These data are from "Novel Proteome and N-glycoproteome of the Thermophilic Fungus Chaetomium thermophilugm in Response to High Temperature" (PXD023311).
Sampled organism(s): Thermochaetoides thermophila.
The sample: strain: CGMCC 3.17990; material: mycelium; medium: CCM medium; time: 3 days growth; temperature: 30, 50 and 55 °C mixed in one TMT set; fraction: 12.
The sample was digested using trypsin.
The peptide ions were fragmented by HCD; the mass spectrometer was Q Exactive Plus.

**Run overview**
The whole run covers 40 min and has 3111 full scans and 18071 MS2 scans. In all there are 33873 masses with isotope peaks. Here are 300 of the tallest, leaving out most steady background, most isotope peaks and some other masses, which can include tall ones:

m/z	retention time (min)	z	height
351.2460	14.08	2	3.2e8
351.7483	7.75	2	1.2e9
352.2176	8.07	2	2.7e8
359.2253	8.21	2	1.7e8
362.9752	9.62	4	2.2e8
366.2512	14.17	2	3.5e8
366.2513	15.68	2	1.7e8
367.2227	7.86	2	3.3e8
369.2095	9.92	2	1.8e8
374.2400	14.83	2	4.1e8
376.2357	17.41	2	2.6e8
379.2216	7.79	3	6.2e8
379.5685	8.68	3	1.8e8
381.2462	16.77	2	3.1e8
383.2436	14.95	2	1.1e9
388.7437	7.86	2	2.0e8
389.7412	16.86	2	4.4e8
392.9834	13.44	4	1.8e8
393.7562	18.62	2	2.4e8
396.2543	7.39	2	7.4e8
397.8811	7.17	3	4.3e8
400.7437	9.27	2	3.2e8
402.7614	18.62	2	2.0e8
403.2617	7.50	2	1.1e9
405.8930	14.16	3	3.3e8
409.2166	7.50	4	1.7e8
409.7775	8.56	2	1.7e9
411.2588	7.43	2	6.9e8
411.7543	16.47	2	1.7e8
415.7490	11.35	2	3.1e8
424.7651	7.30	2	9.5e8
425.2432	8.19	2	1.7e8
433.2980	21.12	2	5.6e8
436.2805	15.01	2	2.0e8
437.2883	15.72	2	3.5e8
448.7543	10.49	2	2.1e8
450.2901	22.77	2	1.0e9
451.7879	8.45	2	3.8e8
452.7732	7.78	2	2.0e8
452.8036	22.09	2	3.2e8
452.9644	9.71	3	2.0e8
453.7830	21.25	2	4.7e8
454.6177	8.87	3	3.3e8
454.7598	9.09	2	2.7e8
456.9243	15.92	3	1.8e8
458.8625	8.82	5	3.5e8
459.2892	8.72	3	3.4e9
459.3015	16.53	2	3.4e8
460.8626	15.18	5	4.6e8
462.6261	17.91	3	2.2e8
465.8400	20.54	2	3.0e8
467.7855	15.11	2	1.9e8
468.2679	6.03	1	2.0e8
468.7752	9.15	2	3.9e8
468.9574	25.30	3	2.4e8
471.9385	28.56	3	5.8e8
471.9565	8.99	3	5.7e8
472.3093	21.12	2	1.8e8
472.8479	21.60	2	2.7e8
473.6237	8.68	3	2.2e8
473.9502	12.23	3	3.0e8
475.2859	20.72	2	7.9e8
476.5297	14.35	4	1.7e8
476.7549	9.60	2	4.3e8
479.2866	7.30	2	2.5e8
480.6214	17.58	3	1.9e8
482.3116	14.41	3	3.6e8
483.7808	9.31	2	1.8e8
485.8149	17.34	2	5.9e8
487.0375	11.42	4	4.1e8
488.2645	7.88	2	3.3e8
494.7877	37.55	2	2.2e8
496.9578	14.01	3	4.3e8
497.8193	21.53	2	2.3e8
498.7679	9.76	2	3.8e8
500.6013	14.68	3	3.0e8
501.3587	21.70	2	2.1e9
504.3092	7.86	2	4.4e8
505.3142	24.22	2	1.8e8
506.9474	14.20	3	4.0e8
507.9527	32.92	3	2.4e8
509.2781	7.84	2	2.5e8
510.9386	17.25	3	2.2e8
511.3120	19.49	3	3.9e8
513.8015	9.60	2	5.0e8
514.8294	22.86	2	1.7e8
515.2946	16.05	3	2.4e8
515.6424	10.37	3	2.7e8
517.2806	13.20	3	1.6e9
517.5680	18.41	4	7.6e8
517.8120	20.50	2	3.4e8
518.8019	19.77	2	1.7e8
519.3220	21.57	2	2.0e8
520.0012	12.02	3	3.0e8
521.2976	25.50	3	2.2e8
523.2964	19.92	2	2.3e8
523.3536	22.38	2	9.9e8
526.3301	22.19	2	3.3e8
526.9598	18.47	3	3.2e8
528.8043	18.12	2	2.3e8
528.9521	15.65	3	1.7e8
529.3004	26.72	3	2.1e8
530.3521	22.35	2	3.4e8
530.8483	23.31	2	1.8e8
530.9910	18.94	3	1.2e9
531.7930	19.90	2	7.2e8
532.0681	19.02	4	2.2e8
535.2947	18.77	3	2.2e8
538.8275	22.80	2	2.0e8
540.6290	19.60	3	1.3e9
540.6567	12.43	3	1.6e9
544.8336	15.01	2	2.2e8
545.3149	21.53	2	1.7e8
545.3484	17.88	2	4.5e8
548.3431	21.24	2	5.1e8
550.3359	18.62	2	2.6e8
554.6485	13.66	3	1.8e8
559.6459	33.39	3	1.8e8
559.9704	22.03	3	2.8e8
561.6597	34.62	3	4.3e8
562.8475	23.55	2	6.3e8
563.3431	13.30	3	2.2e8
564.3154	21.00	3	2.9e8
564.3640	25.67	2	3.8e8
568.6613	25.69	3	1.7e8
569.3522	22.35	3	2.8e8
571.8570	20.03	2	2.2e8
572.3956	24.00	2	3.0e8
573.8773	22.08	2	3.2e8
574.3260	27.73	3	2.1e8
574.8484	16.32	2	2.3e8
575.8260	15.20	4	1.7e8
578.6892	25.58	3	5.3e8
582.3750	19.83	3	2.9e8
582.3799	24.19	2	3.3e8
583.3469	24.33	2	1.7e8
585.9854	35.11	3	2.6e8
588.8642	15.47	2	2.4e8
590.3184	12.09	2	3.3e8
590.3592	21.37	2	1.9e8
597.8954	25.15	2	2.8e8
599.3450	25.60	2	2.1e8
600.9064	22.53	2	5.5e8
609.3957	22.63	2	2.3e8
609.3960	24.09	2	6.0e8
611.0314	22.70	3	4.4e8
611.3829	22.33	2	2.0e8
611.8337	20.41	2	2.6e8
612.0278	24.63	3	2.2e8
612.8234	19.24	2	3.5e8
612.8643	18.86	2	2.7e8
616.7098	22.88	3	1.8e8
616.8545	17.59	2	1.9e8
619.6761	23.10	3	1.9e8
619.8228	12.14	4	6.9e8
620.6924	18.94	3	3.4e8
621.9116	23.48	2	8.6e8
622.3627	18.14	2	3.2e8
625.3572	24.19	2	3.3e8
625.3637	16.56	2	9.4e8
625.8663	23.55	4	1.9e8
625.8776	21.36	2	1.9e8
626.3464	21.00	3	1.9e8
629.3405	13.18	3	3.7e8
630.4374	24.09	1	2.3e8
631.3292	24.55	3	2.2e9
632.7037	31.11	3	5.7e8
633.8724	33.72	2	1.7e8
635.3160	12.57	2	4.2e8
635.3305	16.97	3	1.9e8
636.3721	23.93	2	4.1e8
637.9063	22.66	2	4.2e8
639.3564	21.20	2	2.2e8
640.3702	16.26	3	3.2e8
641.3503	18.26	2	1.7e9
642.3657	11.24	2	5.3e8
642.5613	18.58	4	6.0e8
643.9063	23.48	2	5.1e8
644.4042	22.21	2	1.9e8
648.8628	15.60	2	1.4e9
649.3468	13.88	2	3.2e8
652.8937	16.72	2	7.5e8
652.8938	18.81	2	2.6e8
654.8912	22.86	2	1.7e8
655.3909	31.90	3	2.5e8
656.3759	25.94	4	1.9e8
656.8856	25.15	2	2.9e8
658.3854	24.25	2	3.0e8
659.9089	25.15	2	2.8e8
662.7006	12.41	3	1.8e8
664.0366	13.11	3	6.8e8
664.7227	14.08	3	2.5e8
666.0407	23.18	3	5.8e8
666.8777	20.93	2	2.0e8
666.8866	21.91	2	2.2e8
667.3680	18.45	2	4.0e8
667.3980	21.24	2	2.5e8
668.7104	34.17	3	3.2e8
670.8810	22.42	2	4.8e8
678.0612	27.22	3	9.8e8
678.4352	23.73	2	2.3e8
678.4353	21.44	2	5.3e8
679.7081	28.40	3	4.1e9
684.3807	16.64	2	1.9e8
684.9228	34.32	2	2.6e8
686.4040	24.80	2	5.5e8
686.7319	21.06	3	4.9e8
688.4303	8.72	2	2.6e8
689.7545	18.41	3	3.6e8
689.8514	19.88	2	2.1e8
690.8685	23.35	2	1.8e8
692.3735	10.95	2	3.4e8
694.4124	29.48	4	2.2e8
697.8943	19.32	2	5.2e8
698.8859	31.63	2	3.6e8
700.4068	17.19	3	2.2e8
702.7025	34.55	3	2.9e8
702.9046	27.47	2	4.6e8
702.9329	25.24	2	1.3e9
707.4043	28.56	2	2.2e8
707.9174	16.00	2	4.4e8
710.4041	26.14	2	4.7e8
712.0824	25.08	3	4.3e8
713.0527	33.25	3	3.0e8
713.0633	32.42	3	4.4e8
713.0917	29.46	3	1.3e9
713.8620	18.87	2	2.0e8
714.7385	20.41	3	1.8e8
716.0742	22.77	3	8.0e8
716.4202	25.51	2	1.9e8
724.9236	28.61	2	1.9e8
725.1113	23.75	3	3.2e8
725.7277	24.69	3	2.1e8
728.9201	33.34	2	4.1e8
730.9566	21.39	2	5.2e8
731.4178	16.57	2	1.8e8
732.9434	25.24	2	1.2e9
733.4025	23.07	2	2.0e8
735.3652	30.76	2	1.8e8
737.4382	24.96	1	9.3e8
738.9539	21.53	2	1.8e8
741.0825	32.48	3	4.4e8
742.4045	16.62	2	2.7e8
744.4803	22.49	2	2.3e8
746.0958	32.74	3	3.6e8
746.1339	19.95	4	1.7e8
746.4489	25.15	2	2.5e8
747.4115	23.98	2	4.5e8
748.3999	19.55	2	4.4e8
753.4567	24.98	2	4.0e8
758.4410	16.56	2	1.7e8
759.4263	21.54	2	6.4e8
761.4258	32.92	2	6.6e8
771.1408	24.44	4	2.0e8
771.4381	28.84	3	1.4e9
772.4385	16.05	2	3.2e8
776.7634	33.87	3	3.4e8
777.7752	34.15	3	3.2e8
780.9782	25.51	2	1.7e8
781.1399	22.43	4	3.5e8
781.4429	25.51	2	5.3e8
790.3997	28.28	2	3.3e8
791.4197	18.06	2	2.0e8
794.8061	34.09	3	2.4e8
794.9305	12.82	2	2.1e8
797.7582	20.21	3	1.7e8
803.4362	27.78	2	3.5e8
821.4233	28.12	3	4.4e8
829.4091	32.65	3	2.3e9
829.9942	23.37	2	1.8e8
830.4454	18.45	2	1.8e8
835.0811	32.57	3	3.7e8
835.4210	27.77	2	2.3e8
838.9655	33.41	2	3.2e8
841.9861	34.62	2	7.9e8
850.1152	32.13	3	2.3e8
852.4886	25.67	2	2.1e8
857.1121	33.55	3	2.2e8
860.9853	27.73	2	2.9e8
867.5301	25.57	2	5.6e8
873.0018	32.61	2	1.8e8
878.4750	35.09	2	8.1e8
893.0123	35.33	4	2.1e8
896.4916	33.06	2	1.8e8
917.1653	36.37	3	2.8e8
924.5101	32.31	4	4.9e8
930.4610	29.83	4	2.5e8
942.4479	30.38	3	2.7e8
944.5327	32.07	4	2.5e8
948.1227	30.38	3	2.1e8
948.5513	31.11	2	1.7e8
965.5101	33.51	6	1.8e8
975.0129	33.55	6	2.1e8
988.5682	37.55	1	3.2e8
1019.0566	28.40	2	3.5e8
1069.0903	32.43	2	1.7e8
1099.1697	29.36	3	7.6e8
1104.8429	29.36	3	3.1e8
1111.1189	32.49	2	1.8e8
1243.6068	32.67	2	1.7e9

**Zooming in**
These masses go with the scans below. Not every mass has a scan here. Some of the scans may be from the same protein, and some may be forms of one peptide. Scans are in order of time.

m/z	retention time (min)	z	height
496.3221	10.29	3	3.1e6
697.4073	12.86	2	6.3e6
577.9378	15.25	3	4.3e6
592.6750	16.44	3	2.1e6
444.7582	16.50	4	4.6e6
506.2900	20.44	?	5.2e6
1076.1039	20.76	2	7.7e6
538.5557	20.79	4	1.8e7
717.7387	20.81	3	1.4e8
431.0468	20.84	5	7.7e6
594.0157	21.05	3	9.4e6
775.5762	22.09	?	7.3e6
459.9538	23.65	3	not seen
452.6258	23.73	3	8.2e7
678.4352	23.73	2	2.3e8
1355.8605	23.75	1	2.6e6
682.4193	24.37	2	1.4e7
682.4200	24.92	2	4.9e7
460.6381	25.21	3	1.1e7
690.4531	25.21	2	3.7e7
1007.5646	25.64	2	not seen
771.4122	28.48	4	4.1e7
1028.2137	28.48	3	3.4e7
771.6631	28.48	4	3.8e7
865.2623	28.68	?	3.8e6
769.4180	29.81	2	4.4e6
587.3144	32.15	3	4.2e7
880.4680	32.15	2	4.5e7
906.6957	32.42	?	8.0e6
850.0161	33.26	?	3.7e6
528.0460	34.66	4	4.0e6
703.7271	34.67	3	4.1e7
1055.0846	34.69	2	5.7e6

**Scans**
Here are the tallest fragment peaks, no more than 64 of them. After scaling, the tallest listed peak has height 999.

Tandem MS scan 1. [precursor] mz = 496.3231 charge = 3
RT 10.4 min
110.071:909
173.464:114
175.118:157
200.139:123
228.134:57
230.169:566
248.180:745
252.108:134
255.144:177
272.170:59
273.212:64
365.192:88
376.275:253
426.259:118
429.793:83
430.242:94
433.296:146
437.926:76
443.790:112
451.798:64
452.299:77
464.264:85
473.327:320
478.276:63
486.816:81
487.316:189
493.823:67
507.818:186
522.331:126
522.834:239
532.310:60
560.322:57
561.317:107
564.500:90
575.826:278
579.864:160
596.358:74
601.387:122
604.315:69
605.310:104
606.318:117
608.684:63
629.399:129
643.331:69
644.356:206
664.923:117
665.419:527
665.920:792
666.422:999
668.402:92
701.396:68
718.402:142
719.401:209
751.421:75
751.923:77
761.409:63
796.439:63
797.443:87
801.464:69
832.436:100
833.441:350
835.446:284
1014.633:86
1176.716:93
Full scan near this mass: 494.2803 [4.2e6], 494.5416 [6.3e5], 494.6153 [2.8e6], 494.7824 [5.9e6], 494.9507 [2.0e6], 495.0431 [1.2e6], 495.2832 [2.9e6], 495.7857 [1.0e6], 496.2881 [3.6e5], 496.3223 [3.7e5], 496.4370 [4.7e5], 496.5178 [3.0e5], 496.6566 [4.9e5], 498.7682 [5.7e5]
Possible sequences:
1. [+229.1629]-VK[+229.1629]AEGAPK[+229.1629], 90%
Peaks accounted for: 230.169 is intact tag, 376.275 is y1, 443.790 is b4^2, 473.327 is y2, 507.818 is b6^2, 579.864 is y7^2, 601.387 is y4, 801.464 is y6, 1014.633 is b6

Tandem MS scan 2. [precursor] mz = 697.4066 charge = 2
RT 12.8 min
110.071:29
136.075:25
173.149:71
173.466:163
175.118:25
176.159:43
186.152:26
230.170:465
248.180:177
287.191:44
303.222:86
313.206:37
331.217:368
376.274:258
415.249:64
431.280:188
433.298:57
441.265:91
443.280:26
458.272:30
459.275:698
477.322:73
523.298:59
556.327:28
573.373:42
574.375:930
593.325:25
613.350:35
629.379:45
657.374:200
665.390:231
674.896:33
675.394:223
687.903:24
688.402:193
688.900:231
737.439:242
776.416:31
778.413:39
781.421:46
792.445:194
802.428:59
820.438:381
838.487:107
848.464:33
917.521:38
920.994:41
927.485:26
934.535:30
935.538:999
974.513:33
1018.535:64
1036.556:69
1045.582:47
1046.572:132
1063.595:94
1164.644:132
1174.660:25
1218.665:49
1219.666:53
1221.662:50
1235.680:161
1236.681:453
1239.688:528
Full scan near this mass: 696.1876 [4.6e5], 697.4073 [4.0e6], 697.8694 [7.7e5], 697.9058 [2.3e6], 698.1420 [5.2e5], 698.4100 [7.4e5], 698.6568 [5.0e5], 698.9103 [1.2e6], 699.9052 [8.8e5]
Possible sequences:
1. [+229.1629]-TQPTYPTK[+229.1629], 99%
Peaks accounted for: 136.075 is imm Y, 230.170 is intact tag, 303.222 is a1, 331.217 is b1, 376.274 is y1, 431.280 is a2, 441.265 is b2-H2O, 459.275 is b2, 477.322 is y2, 523.298 is y7-H2O^2, 556.327 is b3, 574.375 is y3, 629.379 is a4, 657.374 is b4, 688.402 is prec-H2O^2, 688.900 is prec-NH3^2, 737.439 is y4, 792.445 is a5, 802.428 is b5-H2O, 820.438 is b5, 838.487 is y5, 917.521 is y6-H2O, 935.538 is y6, 1018.535 is b7, 1045.582 is y7-H2O, 1046.572 is y7-NH3, 1063.595 is y7

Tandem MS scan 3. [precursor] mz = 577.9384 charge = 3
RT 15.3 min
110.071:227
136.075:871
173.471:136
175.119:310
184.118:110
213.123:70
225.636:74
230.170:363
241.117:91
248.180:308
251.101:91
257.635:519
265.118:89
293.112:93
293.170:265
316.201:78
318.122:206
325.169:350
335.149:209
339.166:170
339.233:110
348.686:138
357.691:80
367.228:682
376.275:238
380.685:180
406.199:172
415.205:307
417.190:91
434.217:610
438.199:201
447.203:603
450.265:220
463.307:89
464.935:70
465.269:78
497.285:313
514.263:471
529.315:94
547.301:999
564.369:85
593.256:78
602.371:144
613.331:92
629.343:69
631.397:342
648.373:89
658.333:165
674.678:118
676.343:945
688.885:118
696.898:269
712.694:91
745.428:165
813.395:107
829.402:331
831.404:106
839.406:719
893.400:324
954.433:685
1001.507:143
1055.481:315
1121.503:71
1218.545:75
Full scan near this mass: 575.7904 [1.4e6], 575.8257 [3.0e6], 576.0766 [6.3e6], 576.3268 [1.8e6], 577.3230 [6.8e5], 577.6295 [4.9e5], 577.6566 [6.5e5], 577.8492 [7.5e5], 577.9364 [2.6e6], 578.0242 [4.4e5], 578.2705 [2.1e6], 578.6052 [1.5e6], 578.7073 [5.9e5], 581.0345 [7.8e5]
Possible sequences:
1. [+229.1629]-HM[+15.9949]YTDYEIVC[+57.0215]R, 99%
Peaks accounted for: 110.071 is imm H, 136.075 is imm Y, 175.119 is y1, 184.118 is b1^2, 230.170 is intact tag, 257.635 is b2^2, 265.118 is int(YT), 293.112 is int(YE), 318.122 is y2-NH3, 335.149 is y2, 339.166 is b3^2, 339.233 is a1, 367.228 is b1, 380.685 is b4-H2O^2, 406.199 is int(YEI), 417.190 is y3-NH3, 434.217 is y3, 438.199 is b5-H2O^2, 447.203 is b5^2, 450.265 is b2-CH4SO, 514.263 is b2, 547.301 is y4, 593.256 is b7^2, 613.331 is b3-CH4SO, 658.333 is y5-H2O, 676.343 is y5, 829.402 is b5-CH4SO, 839.406 is y6, 893.400 is b5, 954.433 is y7, 1055.481 is y8, 1121.503 is b7-CH4SO, 1218.545 is y9

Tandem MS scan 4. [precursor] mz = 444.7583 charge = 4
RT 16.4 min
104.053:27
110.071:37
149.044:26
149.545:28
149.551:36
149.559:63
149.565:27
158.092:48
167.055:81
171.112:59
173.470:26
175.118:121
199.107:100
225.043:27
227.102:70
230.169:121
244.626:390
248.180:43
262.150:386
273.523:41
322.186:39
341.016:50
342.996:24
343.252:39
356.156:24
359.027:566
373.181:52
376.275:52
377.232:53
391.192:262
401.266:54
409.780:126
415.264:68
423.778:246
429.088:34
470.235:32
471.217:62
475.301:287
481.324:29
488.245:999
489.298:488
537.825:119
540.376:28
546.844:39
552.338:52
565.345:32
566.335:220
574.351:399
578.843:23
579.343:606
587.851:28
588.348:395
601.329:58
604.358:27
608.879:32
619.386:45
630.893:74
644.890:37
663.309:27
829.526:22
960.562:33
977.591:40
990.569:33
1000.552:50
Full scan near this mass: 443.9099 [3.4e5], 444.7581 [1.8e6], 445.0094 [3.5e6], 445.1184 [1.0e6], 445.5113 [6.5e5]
Possible sequences:
1. [+229.1629]-LHRPIMPTLPESR, 99%
Peaks accounted for: 104.053 is imm M, 110.071 is imm H, 158.092 is y1-NH3, 171.112 is int(PT-CO), 175.118 is y1, 199.107 is int(PT), 227.102 is int(PE), 230.169 is intact tag, 244.626 is y4^2, 262.150 is y2, 343.252 is b1, 373.181 is y3-H2O, 391.192 is y3, 415.264 is b5-NH3^2, 423.778 is b5^2, 470.235 is y4-H2O, 471.217 is y4-NH3, 488.245 is y4, 489.298 is b6^2, 537.825 is b7^2, 579.343 is b8-H2O^2, 588.348 is b8^2, 601.329 is y5, 619.386 is b3-NH3, 644.890 is b9^2, 829.526 is b5-NH3, 960.562 is b6-NH3, 977.591 is b6

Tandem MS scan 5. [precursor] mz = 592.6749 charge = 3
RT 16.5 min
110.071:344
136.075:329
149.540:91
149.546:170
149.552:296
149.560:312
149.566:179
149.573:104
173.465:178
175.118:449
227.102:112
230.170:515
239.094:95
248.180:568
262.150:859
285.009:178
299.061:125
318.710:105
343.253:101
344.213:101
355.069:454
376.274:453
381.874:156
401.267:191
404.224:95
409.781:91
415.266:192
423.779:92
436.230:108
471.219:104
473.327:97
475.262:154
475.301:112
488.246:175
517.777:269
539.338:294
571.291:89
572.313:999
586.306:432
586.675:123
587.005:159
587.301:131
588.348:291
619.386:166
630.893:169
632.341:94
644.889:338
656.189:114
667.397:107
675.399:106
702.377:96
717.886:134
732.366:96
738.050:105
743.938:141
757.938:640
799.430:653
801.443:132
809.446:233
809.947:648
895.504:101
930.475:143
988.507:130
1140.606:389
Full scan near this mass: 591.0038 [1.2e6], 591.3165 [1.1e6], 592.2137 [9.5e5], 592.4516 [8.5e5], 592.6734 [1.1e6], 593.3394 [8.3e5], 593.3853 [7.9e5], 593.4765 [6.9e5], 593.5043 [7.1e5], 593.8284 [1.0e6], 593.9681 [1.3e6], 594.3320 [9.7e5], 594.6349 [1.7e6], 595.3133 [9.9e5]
Same neutral mass as scan 4, in a different charge state and at about the same time. The peaks in common include that scan's b1, b5^2, b8^2, b9^2, y1, y2 and y4.
Possible sequences:
1. [+229.1629]-LHRPIMPTLPESR, 99%
Peaks accounted for: 110.071 is imm H, 175.118 is y1, 230.170 is intact tag, 262.150 is y2, 318.710 is b3^2, 343.253 is b1, 415.266 is b5-NH3^2, 423.779 is b5^2, 471.219 is y4-NH3, 488.246 is y4, 586.675 is prec-H2O^3, 587.005 is prec-NH3^3, 588.348 is b8^2, 619.386 is b3-NH3, 644.889 is b9^2, 702.377 is y6, 757.938 is b11^2, 799.430 is y7, 930.475 is y8, 1140.606 is y10

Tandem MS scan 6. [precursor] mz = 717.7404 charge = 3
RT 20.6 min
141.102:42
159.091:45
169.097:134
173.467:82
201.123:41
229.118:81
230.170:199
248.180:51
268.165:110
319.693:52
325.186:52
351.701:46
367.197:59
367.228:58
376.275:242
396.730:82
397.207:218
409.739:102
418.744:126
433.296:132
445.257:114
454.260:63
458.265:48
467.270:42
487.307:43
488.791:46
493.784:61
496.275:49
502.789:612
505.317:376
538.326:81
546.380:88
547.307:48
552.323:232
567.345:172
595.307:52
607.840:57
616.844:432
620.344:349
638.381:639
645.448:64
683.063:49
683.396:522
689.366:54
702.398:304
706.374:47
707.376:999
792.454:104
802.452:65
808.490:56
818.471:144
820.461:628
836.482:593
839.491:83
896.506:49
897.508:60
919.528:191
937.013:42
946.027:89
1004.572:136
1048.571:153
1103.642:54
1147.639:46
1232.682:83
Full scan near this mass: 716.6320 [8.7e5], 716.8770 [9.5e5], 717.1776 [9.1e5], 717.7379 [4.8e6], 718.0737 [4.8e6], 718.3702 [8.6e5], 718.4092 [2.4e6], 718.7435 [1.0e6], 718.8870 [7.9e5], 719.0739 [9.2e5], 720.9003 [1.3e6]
Possible sequences:
1. [+229.1629]-HSIAPTPAVEVLSDEK[+229.1629], 99%
Peaks accounted for: 141.102 is int(AP-CO), 169.097 is int(AP), 201.123 is int(SI), 229.118 is int(VE), 230.170 is intact tag, 268.165 is int(PAV), 319.693 is b4^2, 367.197 is int(APTP), 367.228 is b1, 376.275 is y1, 397.207 is int(PAVE), 409.739 is b6-H2O^2, 418.744 is b6^2, 454.260 is b2, 458.265 is b7-H2O^2, 467.270 is b7^2, 487.307 is y2-H2O, 493.784 is b8-H2O^2, 496.275 is int(PAVEV), 502.789 is b8^2, 505.317 is y2, 552.323 is b9^2, 567.345 is b3, 595.307 is int(PTPAVE), 607.840 is b10-H2O^2, 616.844 is b10^2, 620.344 is y3, 638.381 is b4, 689.366 is y4-H2O, 707.376 is y4, 802.452 is y5-H2O, 808.490 is a6, 818.471 is b6-H2O, 820.461 is y5, 836.482 is b6, 919.528 is y6, 1004.572 is b8, 1048.571 is y7, 1103.642 is b9, 1147.639 is y8, 1232.682 is b10

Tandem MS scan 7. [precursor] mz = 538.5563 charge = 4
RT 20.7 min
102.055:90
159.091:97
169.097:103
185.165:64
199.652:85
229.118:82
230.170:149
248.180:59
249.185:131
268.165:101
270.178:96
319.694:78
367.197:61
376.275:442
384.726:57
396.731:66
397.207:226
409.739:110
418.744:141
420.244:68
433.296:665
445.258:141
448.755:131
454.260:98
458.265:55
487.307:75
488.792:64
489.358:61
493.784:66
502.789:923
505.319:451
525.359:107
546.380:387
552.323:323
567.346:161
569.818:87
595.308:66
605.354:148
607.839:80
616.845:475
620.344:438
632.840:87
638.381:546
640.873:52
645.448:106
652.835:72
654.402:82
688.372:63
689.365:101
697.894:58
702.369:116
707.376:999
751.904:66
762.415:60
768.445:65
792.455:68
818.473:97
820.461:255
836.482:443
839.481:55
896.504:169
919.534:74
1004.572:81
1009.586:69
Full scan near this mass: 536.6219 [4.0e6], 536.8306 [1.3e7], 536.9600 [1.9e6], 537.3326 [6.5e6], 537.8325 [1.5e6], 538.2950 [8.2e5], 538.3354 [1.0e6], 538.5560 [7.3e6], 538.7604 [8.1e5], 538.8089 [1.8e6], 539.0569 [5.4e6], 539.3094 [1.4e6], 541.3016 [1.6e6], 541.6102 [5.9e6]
Same neutral mass as scan 6, at another charge and at about the same time. Shared peaks include scan 6's b9^2, b10^2, y1, y2, y3, y4, y5 and y6.
Possible sequences:
1. [+229.1629]-HSIAPTPAVEVLSDEK[+229.1629], 99%
Peaks accounted for: 102.055 is imm E, 169.097 is int(AP), 229.118 is int(VE), 230.170 is intact tag, 268.165 is int(PAV), 319.694 is b4^2, 367.197 is int(APTP), 376.275 is y1, 397.207 is int(PAVE), 409.739 is b6-H2O^2, 418.744 is b6^2, 454.260 is b2, 458.265 is b7-H2O^2, 487.307 is y2-H2O, 493.784 is b8-H2O^2, 502.789 is b8^2, 505.319 is y2, 552.323 is b9^2, 567.346 is b3, 595.308 is int(PTPAVE), 607.839 is b10-H2O^2, 616.845 is b10^2, 620.344 is y3, 638.381 is b4, 689.365 is y4-H2O, 707.376 is y4, 818.473 is b6-H2O, 820.461 is y5, 836.482 is b6, 919.534 is y6, 1004.572 is b8

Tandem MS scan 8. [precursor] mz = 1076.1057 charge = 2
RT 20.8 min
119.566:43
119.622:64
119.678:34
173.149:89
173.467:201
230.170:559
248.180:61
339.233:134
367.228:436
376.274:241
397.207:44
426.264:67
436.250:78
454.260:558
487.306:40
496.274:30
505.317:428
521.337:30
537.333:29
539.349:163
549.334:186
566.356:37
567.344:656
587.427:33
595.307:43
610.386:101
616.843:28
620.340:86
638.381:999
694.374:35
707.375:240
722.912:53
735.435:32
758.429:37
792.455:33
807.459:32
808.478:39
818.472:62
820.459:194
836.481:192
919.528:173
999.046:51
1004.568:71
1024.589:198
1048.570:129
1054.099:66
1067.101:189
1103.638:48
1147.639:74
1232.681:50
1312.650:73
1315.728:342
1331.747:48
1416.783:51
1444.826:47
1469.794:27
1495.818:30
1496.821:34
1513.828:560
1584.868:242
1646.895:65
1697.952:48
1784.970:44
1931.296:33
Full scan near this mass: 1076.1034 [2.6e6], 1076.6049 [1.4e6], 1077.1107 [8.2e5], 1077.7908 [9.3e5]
The same neutral mass as scan 7, at another charge and at about the same time. The peaks in common include that scan's b8, b10^2, y1, y2, y3, y4, y5 and y6.
Possible sequences:
1. [+229.1629]-HSIAPTPAVEVLSDEK[+229.1629], 99%
Peaks accounted for: 230.170 is intact tag, 339.233 is a1, 367.228 is b1, 376.274 is y1, 397.207 is int(PAVE), 426.264 is a2, 436.250 is b2-H2O, 454.260 is b2, 487.306 is y2-H2O, 496.274 is int(PAVEV), 505.317 is y2, 539.349 is a3, 549.334 is b3-H2O, 567.344 is b3, 595.307 is int(PTPAVE), 610.386 is a4, 616.843 is b10^2, 620.340 is y3, 638.381 is b4, 707.375 is y4, 735.435 is b5, 818.472 is b6-H2O, 820.459 is y5, 836.481 is b6, 919.528 is y6, 1004.568 is b8, 1048.570 is y7, 1067.101 is prec-H2O^2, 1103.638 is b9, 1147.639 is y8, 1232.681 is b10, 1315.728 is y10, 1331.747 is b11, 1416.783 is y11, 1444.826 is b12, 1495.818 is y12-H2O, 1496.821 is y12-H2O+i, 1513.828 is y12, 1584.868 is y13, 1646.895 is b14, 1697.952 is y14, 1784.970 is y15

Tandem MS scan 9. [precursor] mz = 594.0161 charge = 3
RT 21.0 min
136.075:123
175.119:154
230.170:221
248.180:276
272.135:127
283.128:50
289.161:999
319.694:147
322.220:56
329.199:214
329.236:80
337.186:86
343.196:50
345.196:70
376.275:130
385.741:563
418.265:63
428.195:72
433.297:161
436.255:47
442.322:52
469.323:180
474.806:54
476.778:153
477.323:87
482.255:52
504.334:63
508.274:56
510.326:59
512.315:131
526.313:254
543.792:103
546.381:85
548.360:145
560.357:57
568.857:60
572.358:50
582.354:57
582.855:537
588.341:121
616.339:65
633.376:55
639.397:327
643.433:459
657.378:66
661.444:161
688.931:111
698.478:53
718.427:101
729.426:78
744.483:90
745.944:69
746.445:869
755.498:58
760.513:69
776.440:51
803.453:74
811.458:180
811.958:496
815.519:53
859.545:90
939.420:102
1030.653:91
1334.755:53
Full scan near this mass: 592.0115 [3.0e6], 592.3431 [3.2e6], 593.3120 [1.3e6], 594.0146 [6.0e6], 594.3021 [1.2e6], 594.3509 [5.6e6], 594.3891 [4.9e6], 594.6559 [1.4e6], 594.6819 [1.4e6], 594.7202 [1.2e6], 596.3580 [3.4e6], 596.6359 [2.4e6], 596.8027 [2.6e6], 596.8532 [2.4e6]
Possible sequences:
1. [+229.1629]-DK[+229.1629]YSVLLVDNR, 99%
Peaks accounted for: 136.075 is imm Y, 175.119 is y1, 230.170 is intact tag, 272.135 is y2-NH3, 289.161 is y2, 345.196 is b1, 476.778 is b4^2, 526.313 is b5^2, 582.855 is b6^2, 588.341 is prec-NH3^3, 616.339 is y5, 639.397 is b7^2, 688.931 is b8^2, 718.427 is y10^2, 729.426 is y6, 746.445 is b9^2

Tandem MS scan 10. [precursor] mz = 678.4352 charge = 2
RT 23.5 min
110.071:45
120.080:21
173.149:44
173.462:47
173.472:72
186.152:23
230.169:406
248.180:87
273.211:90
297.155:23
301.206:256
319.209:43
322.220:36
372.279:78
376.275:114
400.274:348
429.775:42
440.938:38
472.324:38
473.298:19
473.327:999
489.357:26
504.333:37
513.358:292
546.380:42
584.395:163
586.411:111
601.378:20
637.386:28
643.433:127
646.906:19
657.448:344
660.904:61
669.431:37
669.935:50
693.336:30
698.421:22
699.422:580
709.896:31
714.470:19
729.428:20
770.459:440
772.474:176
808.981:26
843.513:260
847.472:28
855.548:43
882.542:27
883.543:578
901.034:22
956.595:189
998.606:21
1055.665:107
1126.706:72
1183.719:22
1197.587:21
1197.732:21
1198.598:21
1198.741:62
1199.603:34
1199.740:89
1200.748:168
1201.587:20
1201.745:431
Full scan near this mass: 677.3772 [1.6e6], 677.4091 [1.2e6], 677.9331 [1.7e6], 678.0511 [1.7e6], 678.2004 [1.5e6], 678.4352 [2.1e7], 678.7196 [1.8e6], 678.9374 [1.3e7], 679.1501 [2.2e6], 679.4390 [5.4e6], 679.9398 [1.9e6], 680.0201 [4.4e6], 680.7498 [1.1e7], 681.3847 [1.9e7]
Possible sequences:
1. [+229.1629]-AVLADALPK[+229.1629], 99%
Peaks accounted for: 230.169 is intact tag, 273.211 is a1, 301.206 is b1, 372.279 is a2, 376.275 is y1, 400.274 is b2, 473.327 is y2, 513.358 is b3, 584.395 is b4, 586.411 is y3, 657.448 is y4, 669.431 is prec-H2O^2, 669.935 is prec-H2O^2+i, 699.422 is b5, 770.459 is b6, 772.474 is y5, 843.513 is y6, 855.548 is a7, 883.543 is b7, 956.595 is y7, 1055.665 is y8

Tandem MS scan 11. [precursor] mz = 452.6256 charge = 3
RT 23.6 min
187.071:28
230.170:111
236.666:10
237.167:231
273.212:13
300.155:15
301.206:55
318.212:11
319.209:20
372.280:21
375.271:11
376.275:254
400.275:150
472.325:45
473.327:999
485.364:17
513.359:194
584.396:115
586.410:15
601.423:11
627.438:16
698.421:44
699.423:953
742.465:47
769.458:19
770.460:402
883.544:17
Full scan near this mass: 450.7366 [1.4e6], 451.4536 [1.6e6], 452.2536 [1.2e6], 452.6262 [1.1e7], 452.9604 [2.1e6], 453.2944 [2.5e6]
The same neutral mass as scan 10, in a different charge state and at about the same time. Recurring here: that scan's b3, b4, b5, b6, b7, y1, y2 and y3.
Possible sequences:
1. [+229.1629]-AVLADALPK[+229.1629], 99%
Peaks accounted for: 187.071 is int(AD), 230.170 is intact tag, 237.167 is y2^2, 273.212 is a1, 300.155 is int(LAD), 301.206 is b1, 372.280 is a2, 376.275 is y1, 400.275 is b2, 473.327 is y2, 485.364 is a3, 513.359 is b3, 584.396 is b4, 586.410 is y3, 699.423 is b5, 742.465 is a6, 770.460 is b6, 883.544 is b7

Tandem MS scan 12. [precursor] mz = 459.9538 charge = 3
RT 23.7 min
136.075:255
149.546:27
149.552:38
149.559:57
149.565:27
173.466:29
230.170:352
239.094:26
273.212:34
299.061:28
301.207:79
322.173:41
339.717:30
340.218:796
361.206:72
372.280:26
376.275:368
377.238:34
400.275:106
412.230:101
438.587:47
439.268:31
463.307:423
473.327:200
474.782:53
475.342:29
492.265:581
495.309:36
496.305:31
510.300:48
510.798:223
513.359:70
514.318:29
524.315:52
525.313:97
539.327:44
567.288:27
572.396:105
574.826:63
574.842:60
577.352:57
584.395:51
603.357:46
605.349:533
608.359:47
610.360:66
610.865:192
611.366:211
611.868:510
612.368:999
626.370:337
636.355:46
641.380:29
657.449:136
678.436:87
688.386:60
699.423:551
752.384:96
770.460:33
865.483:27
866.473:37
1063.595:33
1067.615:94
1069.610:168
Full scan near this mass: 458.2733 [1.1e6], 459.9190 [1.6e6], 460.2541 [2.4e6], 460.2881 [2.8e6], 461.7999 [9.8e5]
Possible sequences: unassigned

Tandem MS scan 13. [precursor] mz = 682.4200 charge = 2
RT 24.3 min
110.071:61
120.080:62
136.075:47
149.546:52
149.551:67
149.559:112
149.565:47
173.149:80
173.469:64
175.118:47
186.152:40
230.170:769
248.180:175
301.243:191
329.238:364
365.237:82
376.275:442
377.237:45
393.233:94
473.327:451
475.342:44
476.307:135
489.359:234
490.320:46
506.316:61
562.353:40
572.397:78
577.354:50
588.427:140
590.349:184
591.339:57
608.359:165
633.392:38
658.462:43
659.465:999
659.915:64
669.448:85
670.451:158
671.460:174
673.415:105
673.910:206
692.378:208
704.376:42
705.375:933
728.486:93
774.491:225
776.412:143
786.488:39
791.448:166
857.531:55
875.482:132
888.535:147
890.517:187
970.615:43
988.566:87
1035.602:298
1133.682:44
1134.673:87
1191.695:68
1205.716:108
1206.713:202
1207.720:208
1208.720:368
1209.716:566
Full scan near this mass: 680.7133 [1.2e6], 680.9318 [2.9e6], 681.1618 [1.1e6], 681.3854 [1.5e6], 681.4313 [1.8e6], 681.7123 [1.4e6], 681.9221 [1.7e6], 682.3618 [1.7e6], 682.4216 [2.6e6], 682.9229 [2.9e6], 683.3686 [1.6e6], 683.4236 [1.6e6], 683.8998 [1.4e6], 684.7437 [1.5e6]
Possible sequences:
1. [+229.1629]-VFNN[+0.9840]AVLK[+229.1629], 99%
Peaks accounted for: 120.080 is imm F, 230.170 is intact tag, 301.243 is a1, 329.238 is b1, 376.275 is y1, 476.307 is b2, 489.359 is y2, 562.353 is a3, 588.427 is y3, 590.349 is b3, 659.465 is y4, 673.415 is prec-H2O^2, 673.910 is prec-NH3^2, 705.375 is b4, 774.491 is y5, 776.412 is b5, 875.482 is b6, 888.535 is y6, 988.566 is b7, 1035.602 is y7

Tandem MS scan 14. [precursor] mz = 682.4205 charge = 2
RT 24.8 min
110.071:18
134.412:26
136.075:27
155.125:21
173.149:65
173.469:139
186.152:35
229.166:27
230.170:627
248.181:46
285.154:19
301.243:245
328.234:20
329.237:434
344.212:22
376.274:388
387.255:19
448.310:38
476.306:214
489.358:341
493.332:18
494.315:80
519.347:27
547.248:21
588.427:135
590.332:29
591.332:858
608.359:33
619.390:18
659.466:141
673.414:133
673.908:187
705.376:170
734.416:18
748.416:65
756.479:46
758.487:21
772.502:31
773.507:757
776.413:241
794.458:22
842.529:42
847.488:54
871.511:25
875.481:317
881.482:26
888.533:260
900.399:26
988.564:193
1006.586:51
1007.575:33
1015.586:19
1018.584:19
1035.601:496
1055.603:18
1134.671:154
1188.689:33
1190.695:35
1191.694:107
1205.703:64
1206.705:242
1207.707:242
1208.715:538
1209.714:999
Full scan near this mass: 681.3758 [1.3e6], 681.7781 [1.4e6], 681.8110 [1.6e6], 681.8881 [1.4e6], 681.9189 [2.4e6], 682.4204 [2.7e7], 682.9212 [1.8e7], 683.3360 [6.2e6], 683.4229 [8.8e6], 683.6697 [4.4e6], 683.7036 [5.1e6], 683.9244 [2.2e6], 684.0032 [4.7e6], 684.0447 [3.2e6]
The same precursor as scan 13. A modification may sit on another residue here, which would move the fragments between the two sites. The peaks in common include scan 13's b6, b7, y1, y2, y3, y4, y6 and y7.
Possible sequences:
1. [+229.1629]-VFN[+0.9840]NAVLK[+229.1629], 99%
Peaks accounted for: 230.170 is intact tag, 285.154 is int(NAV), 301.243 is a1, 329.237 is b1, 376.274 is y1, 387.255 is y5^2, 448.310 is a2, 476.306 is b2, 489.358 is y2, 588.427 is y3, 591.332 is b3, 659.466 is y4, 673.414 is prec-H2O^2, 673.908 is prec-NH3^2, 705.376 is b4, 748.416 is a5, 756.479 is y5-NH3, 773.507 is y5, 776.413 is b5, 847.488 is a6, 871.511 is y6-NH3, 875.481 is b6, 888.533 is y6, 988.564 is b7, 1018.584 is y7-NH3, 1035.601 is y7

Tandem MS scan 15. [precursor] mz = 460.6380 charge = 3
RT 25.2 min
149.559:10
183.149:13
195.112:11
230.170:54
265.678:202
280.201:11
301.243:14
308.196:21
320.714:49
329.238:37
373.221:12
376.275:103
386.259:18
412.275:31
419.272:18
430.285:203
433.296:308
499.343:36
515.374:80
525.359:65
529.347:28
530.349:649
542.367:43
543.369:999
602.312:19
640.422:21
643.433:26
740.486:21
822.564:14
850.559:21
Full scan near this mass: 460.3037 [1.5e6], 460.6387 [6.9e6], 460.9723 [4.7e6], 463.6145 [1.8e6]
Possible sequences:
1. [+229.1629]-VTIPPLPGK[+229.1629], 99%
Peaks accounted for: 195.112 is int(PP), 230.170 is intact tag, 265.678 is y3^2, 301.243 is a1, 308.196 is int(IPP), 329.238 is b1, 376.275 is y1, 412.275 is b2-H2O, 419.272 is y6^2, 430.285 is b2, 433.296 is y2, 515.374 is a3, 525.359 is b3-H2O, 530.349 is y3, 543.369 is b3, 640.422 is b4, 643.433 is y4, 740.486 is y5, 822.564 is a6, 850.559 is b6

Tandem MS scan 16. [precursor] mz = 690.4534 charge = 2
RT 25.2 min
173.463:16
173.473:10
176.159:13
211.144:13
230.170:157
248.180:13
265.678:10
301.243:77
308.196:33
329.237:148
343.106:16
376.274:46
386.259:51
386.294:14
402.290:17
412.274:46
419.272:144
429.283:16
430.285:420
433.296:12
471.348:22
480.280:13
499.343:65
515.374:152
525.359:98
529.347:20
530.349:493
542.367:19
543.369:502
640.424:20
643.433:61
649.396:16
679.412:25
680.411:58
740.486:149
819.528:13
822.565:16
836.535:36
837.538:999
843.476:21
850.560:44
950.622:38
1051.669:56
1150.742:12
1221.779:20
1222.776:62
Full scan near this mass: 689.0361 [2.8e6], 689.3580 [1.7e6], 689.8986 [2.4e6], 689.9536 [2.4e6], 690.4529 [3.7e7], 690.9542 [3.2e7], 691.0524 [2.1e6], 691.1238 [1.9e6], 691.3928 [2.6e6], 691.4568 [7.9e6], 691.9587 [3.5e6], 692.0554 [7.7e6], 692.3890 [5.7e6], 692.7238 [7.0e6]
The same neutral mass as scan 15, at another charge and at about the same time. The peaks in common include scan 15's b4, b6, y1, y2, y3, y4, y5 and y6^2.
Possible sequences:
1. [+229.1629]-VTIPPLPGK[+229.1629], 99%
Peaks accounted for: 211.144 is int(IP), 230.170 is intact tag, 301.243 is a1, 308.196 is int(IPP), 329.237 is b1, 376.274 is y1, 402.290 is a2, 412.274 is b2-H2O, 419.272 is y6^2, 430.285 is b2, 433.296 is y2, 515.374 is a3, 525.359 is b3-H2O, 530.349 is y3, 543.369 is b3, 640.424 is b4, 643.433 is y4, 740.486 is y5, 822.565 is a6, 837.538 is y6, 850.560 is b6, 950.622 is y7, 1051.669 is y8

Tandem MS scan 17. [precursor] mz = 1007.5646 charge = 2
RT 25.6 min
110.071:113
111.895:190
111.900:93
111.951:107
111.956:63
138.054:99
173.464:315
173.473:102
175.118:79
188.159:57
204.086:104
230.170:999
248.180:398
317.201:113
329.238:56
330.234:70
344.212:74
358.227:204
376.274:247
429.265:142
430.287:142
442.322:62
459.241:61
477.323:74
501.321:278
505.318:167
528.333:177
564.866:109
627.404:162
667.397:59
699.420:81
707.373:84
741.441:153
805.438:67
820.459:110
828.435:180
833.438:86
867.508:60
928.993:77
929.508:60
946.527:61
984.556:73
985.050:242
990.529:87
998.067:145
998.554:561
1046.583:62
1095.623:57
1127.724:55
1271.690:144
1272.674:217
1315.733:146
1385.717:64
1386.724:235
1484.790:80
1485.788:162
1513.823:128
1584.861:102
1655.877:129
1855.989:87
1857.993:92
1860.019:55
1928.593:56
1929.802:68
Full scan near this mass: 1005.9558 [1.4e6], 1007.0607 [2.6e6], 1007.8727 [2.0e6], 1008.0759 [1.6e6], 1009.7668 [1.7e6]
Relative to scan 7, this peptide measures about 137.08 Da lighter. Recurring here: that scan's y1, y2, y4 and y5. Shifted by that mass: scan 7's b8 to 867.508 (b7 here).
Possible sequences:
1. [+229.1629]-SIAPTPAVEVLSDEK[+229.1629], 90%
Peaks accounted for: 230.170 is intact tag, 317.201 is b1, 376.274 is y1, 430.287 is b2, 501.321 is b3, 505.318 is y2, 699.420 is b5, 707.373 is y4, 820.459 is y5, 867.508 is b7, 1095.623 is b9, 1315.733 is y10, 1513.823 is y12, 1584.861 is y13

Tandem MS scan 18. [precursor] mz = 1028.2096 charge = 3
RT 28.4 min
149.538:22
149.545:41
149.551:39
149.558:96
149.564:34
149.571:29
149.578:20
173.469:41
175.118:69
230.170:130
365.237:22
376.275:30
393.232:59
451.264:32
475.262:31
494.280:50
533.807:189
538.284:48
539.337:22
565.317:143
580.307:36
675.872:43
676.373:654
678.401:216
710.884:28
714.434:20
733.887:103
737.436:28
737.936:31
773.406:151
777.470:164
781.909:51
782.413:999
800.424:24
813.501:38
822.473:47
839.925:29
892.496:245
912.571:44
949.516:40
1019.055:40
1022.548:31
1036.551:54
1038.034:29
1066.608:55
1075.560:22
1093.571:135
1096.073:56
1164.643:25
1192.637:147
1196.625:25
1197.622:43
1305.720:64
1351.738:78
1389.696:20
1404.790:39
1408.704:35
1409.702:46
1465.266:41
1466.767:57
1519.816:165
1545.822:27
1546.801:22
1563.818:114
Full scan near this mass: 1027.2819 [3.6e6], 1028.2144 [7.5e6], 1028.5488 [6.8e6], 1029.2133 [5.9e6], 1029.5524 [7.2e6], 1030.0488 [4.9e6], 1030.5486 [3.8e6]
Possible sequences:
1. [+229.1629]-YTAIVDGSGVLVDPN[+0.9840]GIDK[+229.1629]EELYR, 99%
Peaks accounted for: 175.118 is y1, 230.170 is intact tag, 365.237 is a1, 393.232 is b1, 451.264 is y3, 494.280 is b2, 533.807 is y6^2, 565.317 is b3, 580.307 is y4, 676.373 is y9^2, 678.401 is b4, 733.887 is y10^2, 773.406 is y11-H2O^2, 777.470 is b5, 782.413 is y11^2, 839.925 is y12^2, 892.496 is b6, 949.516 is b7, 1036.551 is b8, 1066.608 is y6, 1075.560 is b9-H2O, 1093.571 is b9, 1096.073 is y18^2, 1164.643 is a10, 1192.637 is b10, 1305.720 is b11, 1351.738 is y9, 1404.790 is b12, 1466.767 is y10, 1519.816 is b13, 1546.801 is y11-NH3, 1563.818 is y11

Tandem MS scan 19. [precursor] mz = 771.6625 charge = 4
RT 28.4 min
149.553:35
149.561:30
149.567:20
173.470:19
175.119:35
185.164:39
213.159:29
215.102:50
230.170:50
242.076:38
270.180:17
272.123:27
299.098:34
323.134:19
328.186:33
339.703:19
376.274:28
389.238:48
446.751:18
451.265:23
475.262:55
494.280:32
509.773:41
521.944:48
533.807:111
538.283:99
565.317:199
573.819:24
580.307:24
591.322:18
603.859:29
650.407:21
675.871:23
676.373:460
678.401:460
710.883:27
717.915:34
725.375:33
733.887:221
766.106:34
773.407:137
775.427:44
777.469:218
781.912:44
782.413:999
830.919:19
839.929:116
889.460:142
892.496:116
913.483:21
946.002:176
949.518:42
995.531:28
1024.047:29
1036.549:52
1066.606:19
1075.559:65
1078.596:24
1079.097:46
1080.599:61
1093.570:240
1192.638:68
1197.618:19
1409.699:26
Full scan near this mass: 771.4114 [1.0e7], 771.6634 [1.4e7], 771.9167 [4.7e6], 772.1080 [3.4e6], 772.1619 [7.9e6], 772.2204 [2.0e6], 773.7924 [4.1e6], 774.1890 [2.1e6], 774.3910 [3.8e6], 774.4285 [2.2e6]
Possible sequences:
1. [+229.1629]-YTAIVDGSGVLVDPN[+0.9840]GIDK[+229.1629]EELYR at M+1, 90%
Peaks accounted for: 175.119 is y1, 185.164 is int(IV-CO), 213.159 is int(IV), 215.102 is int(VD), 230.170 is intact tag, 270.180 is int(GVL), 272.123 is int(VDG), 328.186 is int(IVD), 451.265 is y3, 494.280 is b2, 521.944 is y11^3, 533.807 is y6^2, 565.317 is b3, 580.307 is y4, 591.322 is y7^2, 650.407 is a4, 676.373 is y9^2, 678.401 is b4, 725.375 is y10-NH3^2, 733.887 is y10^2, 773.407 is y11-H2O^2, 777.469 is b5, 782.413 is y11^2, 830.919 is y12-H2O^2, 839.929 is y12^2, 889.460 is y13^2, 892.496 is b6, 946.002 is y14^2, 949.518 is b7, 995.531 is y15^2, 1024.047 is y16^2, 1036.549 is b8, 1066.606 is y6, 1075.559 is b9-H2O, 1093.570 is b9, 1192.638 is b10

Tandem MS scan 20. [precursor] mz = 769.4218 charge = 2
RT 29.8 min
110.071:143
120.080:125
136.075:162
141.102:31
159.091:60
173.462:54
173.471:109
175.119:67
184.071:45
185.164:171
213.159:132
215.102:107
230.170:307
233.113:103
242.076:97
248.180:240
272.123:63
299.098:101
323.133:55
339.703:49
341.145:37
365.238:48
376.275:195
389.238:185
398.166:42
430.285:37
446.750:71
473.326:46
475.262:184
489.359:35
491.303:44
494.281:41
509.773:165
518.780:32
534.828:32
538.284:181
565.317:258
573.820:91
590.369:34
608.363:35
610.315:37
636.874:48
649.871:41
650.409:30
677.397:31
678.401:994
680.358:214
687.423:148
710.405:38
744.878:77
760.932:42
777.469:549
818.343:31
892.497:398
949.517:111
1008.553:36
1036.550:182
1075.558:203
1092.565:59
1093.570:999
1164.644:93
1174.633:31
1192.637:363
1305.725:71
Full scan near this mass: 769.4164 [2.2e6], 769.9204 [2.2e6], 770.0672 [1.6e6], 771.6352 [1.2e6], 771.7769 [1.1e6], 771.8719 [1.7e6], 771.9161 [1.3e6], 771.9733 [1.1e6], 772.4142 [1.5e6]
Compared with scan 18, this peptide measures about 1544.78 Da lighter. Recurring here: that scan's b4, b5, b6, b7, b8, b9, b10 and b11.
Possible sequences:
1. [+229.1629]-YTAIVDGSGVLVD, 90%
Peaks accounted for: 136.075 is imm Y, 185.164 is int(IV-CO), 213.159 is int(IV), 215.102 is y2-H2O, 230.170 is intact tag, 233.113 is y2, 272.123 is int(VDG), 365.238 is a1, 494.281 is b2, 565.317 is b3, 650.409 is a4, 678.401 is b4, 777.469 is b5, 892.497 is b6, 949.517 is b7, 1008.553 is a8, 1036.550 is b8, 1075.558 is b9-H2O, 1093.570 is b9, 1164.644 is a10, 1174.633 is b10-H2O, 1192.637 is b10, 1305.725 is b11

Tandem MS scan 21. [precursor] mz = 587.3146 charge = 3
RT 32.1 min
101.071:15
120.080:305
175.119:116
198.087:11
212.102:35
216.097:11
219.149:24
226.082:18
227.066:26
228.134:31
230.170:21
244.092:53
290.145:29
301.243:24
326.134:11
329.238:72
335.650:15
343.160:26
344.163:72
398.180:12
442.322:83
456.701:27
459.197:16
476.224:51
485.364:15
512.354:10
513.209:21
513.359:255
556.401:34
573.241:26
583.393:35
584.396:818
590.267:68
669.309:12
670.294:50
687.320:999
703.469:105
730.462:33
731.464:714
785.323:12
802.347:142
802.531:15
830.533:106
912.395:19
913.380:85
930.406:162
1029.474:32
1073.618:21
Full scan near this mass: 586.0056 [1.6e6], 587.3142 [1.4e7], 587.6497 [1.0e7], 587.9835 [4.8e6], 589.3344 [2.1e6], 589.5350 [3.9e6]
Possible sequences:
1. [+229.1629]-VLAAFVQDPNWDR, 99%
Peaks accounted for: 101.071 is imm Q, 120.080 is imm F, 175.119 is y1, 212.102 is int(PN), 216.097 is int(QD-CO), 228.134 is int(VQ), 230.170 is intact tag, 244.092 is int(QD), 290.145 is y2, 301.243 is a1, 329.238 is b1, 335.650 is y5-NH3^2, 343.160 is int(VQD), 344.163 is y5^2, 398.180 is int(PNW), 442.322 is b2, 456.701 is y7-H2O^2, 459.197 is y3-NH3, 476.224 is y3, 485.364 is a3, 513.209 is int(DPNW), 513.359 is b3, 556.401 is a4, 573.241 is y4-NH3, 584.396 is b4, 590.267 is y4, 669.309 is y5-H2O, 670.294 is y5-NH3, 687.320 is y5, 703.469 is a5, 731.464 is b5, 785.323 is y6-NH3, 802.347 is y6, 802.531 is a6, 830.533 is b6, 912.395 is y7-H2O, 913.380 is y7-NH3, 930.406 is y7, 1029.474 is y8, 1073.618 is b8

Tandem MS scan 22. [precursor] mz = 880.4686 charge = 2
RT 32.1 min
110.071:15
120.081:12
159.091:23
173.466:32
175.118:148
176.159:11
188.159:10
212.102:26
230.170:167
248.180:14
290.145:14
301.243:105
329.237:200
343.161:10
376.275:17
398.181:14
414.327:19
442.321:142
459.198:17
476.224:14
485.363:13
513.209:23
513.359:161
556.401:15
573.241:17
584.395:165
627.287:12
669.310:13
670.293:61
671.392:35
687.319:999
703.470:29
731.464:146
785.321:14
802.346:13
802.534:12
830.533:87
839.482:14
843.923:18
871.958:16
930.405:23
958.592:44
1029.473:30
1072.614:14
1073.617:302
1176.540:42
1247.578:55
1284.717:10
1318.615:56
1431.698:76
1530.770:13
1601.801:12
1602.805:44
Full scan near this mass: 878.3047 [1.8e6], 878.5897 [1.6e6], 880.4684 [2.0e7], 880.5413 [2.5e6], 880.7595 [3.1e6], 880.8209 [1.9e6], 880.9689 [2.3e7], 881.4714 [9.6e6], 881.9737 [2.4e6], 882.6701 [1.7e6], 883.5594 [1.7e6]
The same neutral mass as scan 21, in a different charge state and at about the same time. Shared peaks include that scan's b8, y1, y2, y3, y5, y6, y7 and y8.
Possible sequences:
1. [+229.1629]-VLAAFVQDPNWDR, 99%
Peaks accounted for: 120.081 is imm F, 159.091 is imm W, 175.118 is y1, 212.102 is int(PN), 230.170 is intact tag, 290.145 is y2, 301.243 is a1, 329.237 is b1, 343.161 is int(VQD), 398.181 is int(PNW), 414.327 is a2, 442.321 is b2, 459.198 is y3-NH3, 476.224 is y3, 485.363 is a3, 513.209 is int(DPNW), 513.359 is b3, 556.401 is a4, 573.241 is y4-NH3, 584.395 is b4, 669.310 is y5-H2O, 670.293 is y5-NH3, 687.319 is y5, 703.470 is a5, 731.464 is b5, 785.321 is y6-NH3, 802.346 is y6, 802.534 is a6, 830.533 is b6, 871.958 is prec-NH3^2, 930.405 is y7, 958.592 is b7, 1029.473 is y8, 1073.617 is b8, 1176.540 is y9, 1247.578 is y10, 1284.717 is b10, 1318.615 is y11, 1431.698 is y12

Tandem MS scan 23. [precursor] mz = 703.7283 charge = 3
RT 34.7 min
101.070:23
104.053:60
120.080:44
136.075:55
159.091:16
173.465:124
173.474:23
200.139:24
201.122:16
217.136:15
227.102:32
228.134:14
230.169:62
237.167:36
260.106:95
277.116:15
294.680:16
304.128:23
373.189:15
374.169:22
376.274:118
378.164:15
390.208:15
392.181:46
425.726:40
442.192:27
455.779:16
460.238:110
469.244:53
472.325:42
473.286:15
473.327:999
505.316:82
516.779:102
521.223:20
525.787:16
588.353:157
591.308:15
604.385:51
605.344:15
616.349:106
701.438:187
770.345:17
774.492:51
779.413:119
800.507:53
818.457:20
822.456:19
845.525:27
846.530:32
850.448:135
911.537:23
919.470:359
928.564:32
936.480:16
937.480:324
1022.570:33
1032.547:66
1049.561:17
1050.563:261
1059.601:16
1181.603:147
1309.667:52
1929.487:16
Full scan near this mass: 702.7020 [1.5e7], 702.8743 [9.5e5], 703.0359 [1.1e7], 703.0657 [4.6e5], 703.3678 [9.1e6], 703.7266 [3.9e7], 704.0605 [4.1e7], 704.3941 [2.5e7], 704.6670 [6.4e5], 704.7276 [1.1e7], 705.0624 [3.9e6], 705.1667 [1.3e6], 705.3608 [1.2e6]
Possible sequences:
1. [+229.1629]-LGSEYASLMQVLDPK[+229.1629], 99%
Peaks accounted for: 101.070 is imm Q, 104.053 is imm M, 136.075 is imm Y, 200.139 is int(QV-CO), 201.122 is int(SL), 228.134 is int(QV), 230.169 is intact tag, 237.167 is y2^2, 260.106 is int(MQ), 294.680 is y3^2, 373.189 is int(LMQ), 376.274 is y1, 455.779 is y6-H2O^2, 473.327 is y2, 588.353 is y3, 616.349 is b4, 701.438 is y4, 779.413 is b5, 800.507 is y5, 822.456 is a6, 850.448 is b6, 911.537 is y6-NH3, 919.470 is b7-H2O, 928.564 is y6, 937.480 is b7, 1022.570 is a8, 1032.547 is b8-H2O, 1050.563 is b8, 1059.601 is y7, 1181.603 is b9, 1309.667 is b10

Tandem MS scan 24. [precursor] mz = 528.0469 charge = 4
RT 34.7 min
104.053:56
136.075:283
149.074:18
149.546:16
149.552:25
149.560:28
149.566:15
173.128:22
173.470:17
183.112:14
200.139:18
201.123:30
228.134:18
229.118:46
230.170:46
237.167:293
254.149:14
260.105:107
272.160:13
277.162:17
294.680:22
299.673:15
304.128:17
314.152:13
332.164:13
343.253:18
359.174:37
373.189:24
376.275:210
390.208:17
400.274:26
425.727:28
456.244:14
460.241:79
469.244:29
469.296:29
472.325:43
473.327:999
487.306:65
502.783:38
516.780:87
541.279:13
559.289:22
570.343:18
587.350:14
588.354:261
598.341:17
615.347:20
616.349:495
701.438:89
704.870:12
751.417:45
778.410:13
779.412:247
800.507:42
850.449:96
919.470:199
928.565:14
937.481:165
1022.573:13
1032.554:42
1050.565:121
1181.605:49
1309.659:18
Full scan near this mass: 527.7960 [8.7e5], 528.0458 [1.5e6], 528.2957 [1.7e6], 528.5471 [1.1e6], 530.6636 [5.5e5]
Same neutral mass as scan 23, at another charge and at about the same time. Recurring here: that scan's y1, y2, y2^2, y3, y3^2, y4, y5 and y6.
Possible sequences:
1. [+229.1629]-LGSEYASLMQVLDPK[+229.1629], 99%
Peaks accounted for: 104.053 is imm M, 136.075 is imm Y, 173.128 is int(SL-CO), 183.112 is int(SL-H2O), 200.139 is int(QV-CO), 201.123 is int(SL), 228.134 is int(QV), 229.118 is int(LD), 230.170 is intact tag, 237.167 is y2^2, 254.149 is int(ASL-H2O), 260.105 is int(MQ), 272.160 is int(ASL), 294.680 is y3^2, 314.152 is int(SLM-H2O), 332.164 is int(SLM), 343.253 is b1, 359.174 is int(MQV), 373.189 is int(LMQ), 376.275 is y1, 400.274 is b2, 456.244 is int(QVLD), 469.296 is b3-H2O, 473.327 is y2, 487.306 is b3, 570.343 is y3-H2O, 588.354 is y3, 598.341 is b4-H2O, 616.349 is b4, 701.438 is y4, 751.417 is a5, 779.412 is b5, 800.507 is y5, 850.449 is b6, 919.470 is b7-H2O, 928.565 is y6, 937.481 is b7, 1022.573 is a8, 1032.554 is b8-H2O, 1050.565 is b8, 1181.605 is b9, 1309.659 is b10

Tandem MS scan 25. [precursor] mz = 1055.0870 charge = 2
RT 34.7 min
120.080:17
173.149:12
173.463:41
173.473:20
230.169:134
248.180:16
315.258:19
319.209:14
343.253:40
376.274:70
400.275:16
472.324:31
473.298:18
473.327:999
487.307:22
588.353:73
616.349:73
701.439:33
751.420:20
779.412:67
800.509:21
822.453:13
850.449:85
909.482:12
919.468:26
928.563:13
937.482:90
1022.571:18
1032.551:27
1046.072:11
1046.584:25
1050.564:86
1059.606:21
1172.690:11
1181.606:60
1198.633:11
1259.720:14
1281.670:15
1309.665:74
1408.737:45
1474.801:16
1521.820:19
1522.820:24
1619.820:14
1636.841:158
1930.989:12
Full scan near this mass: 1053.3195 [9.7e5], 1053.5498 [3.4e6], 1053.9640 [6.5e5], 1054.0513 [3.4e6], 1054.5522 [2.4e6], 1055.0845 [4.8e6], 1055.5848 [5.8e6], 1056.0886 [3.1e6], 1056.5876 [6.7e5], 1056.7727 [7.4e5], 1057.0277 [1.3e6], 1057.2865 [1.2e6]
Same neutral mass as scan 24, at another charge and at about the same time. The peaks in common include that scan's b9, b10, y1, y2, y3, y4, y5 and y6.
Possible sequences:
1. [+229.1629]-LGSEYASLMQVLDPK[+229.1629], 99%
Peaks accounted for: 230.169 is intact tag, 315.258 is a1, 343.253 is b1, 376.274 is y1, 400.275 is b2, 473.327 is y2, 487.307 is b3, 588.353 is y3, 616.349 is b4, 701.439 is y4, 751.420 is a5, 779.412 is b5, 800.509 is y5, 822.453 is a6, 850.449 is b6, 909.482 is a7, 919.468 is b7-H2O, 928.563 is y6, 937.482 is b7, 1022.571 is a8, 1032.551 is b8-H2O, 1046.072 is prec-H2O^2, 1050.564 is b8, 1059.606 is y7, 1172.690 is y8, 1181.606 is b9, 1259.720 is y9, 1281.670 is a10, 1309.665 is b10, 1408.737 is b11, 1521.820 is b12, 1522.820 is b12+i, 1619.820 is b13-NH3, 1636.841 is b13

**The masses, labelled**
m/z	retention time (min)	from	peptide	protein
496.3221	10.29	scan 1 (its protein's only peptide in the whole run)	[+229.1629]-VK[+229.1629]AEGAPK[+229.1629]	TOG domain-containing protein (G0S3A7) (rests on one peptide)
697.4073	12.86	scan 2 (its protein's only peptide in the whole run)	[+229.1629]-TQPTYPTK[+229.1629]	non-specific serine/threonine protein kinase (G0S907) (rests on one peptide)
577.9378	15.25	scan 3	[+229.1629]-HM[+15.9949]YTDYEIVC[+57.0215]R	Sorting nexin-3 (G0S0X3)
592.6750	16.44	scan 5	[+229.1629]-LHRPIMPTLPESR	Sorting nexin-3 (G0S0X3)
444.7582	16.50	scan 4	[+229.1629]-LHRPIMPTLPESR	Sorting nexin-3 (G0S0X3)
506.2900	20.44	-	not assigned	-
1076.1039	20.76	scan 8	[+229.1629]-HSIAPTPAVEVLSDEK[+229.1629]	NAD-specific glutamate dehydrogenase (G0S6V6)
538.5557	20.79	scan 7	[+229.1629]-HSIAPTPAVEVLSDEK[+229.1629]	NAD-specific glutamate dehydrogenase (G0S6V6)
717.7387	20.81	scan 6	[+229.1629]-HSIAPTPAVEVLSDEK[+229.1629]	NAD-specific glutamate dehydrogenase (G0S6V6)
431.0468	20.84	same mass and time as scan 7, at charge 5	[+229.1629]-HSIAPTPAVEVLSDEK[+229.1629]	NAD-specific glutamate dehydrogenase (G0S6V6)
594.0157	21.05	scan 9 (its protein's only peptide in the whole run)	[+229.1629]-DK[+229.1629]YSVLLVDNR	AB hydrolase-1 domain-containing protein (G0S2Q4) (rests on one peptide)
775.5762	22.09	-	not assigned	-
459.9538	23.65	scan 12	not assigned	-
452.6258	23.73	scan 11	[+229.1629]-AVLADALPK[+229.1629]	NAD-specific glutamate dehydrogenase (G0S6V6)
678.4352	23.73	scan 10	[+229.1629]-AVLADALPK[+229.1629]	NAD-specific glutamate dehydrogenase (G0S6V6)
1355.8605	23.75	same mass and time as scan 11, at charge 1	[+229.1629]-AVLADALPK[+229.1629]	NAD-specific glutamate dehydrogenase (G0S6V6)
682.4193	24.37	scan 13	[+229.1629]-VFNN[+0.9840]AVLK[+229.1629]	NAD-specific glutamate dehydrogenase (G0S6V6)
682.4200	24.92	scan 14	[+229.1629]-VFN[+0.9840]NAVLK[+229.1629]	NAD-specific glutamate dehydrogenase (G0S6V6)
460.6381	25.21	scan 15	[+229.1629]-VTIPPLPGK[+229.1629]	Sorting nexin-3 (G0S0X3)
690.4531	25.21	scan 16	[+229.1629]-VTIPPLPGK[+229.1629]	Sorting nexin-3 (G0S0X3)
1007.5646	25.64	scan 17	[+229.1629]-SIAPTPAVEVLSDEK[+229.1629]	NAD-specific glutamate dehydrogenase (G0S6V6)
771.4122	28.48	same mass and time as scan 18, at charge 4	[+229.1629]-YTAIVDGSGVLVDPN[+0.9840]GIDK[+229.1629]EELYR	NAD-specific glutamate dehydrogenase (G0S6V6)
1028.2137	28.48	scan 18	[+229.1629]-YTAIVDGSGVLVDPN[+0.9840]GIDK[+229.1629]EELYR	NAD-specific glutamate dehydrogenase (G0S6V6)
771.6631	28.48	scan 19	[+229.1629]-YTAIVDGSGVLVDPN[+0.9840]GIDK[+229.1629]EELYR at M+1	NAD-specific glutamate dehydrogenase (G0S6V6)
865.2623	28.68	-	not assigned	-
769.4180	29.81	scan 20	[+229.1629]-YTAIVDGSGVLVD	NAD-specific glutamate dehydrogenase (G0S6V6)
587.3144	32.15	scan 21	[+229.1629]-VLAAFVQDPNWDR	Sorting nexin-3 (G0S0X3)
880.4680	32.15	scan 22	[+229.1629]-VLAAFVQDPNWDR	Sorting nexin-3 (G0S0X3)
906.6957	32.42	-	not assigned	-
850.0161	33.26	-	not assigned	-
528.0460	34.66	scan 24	[+229.1629]-LGSEYASLMQVLDPK[+229.1629]	NAD-specific glutamate dehydrogenase (G0S6V6)
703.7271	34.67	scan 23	[+229.1629]-LGSEYASLMQVLDPK[+229.1629]	NAD-specific glutamate dehydrogenase (G0S6V6)
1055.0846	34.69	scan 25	[+229.1629]-LGSEYASLMQVLDPK[+229.1629]	NAD-specific glutamate dehydrogenase (G0S6V6)

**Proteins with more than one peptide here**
- Scans 3, 4, 5, 15, 16, 21 and 22: 4 peptides of Sorting nexin-3 (CTHT_0011560, G0S0X3, Chaetomium thermophilum). These scans cover residues 49-61, 91-101, 135-143 and 180-192 of its 195 residues.
- Scans 6, 7, 8, 10, 11, 13, 14, 17, 18, 19, 20, 23, 24 and 25: 7 peptides of NAD-specific glutamate dehydrogenase (CTHT_0027020, G0S6V6, Chaetomium thermophilum). These scans cover residues 433-447, 504-519, 542-549, 791-814 and 1035-1043 of its 1103 residues.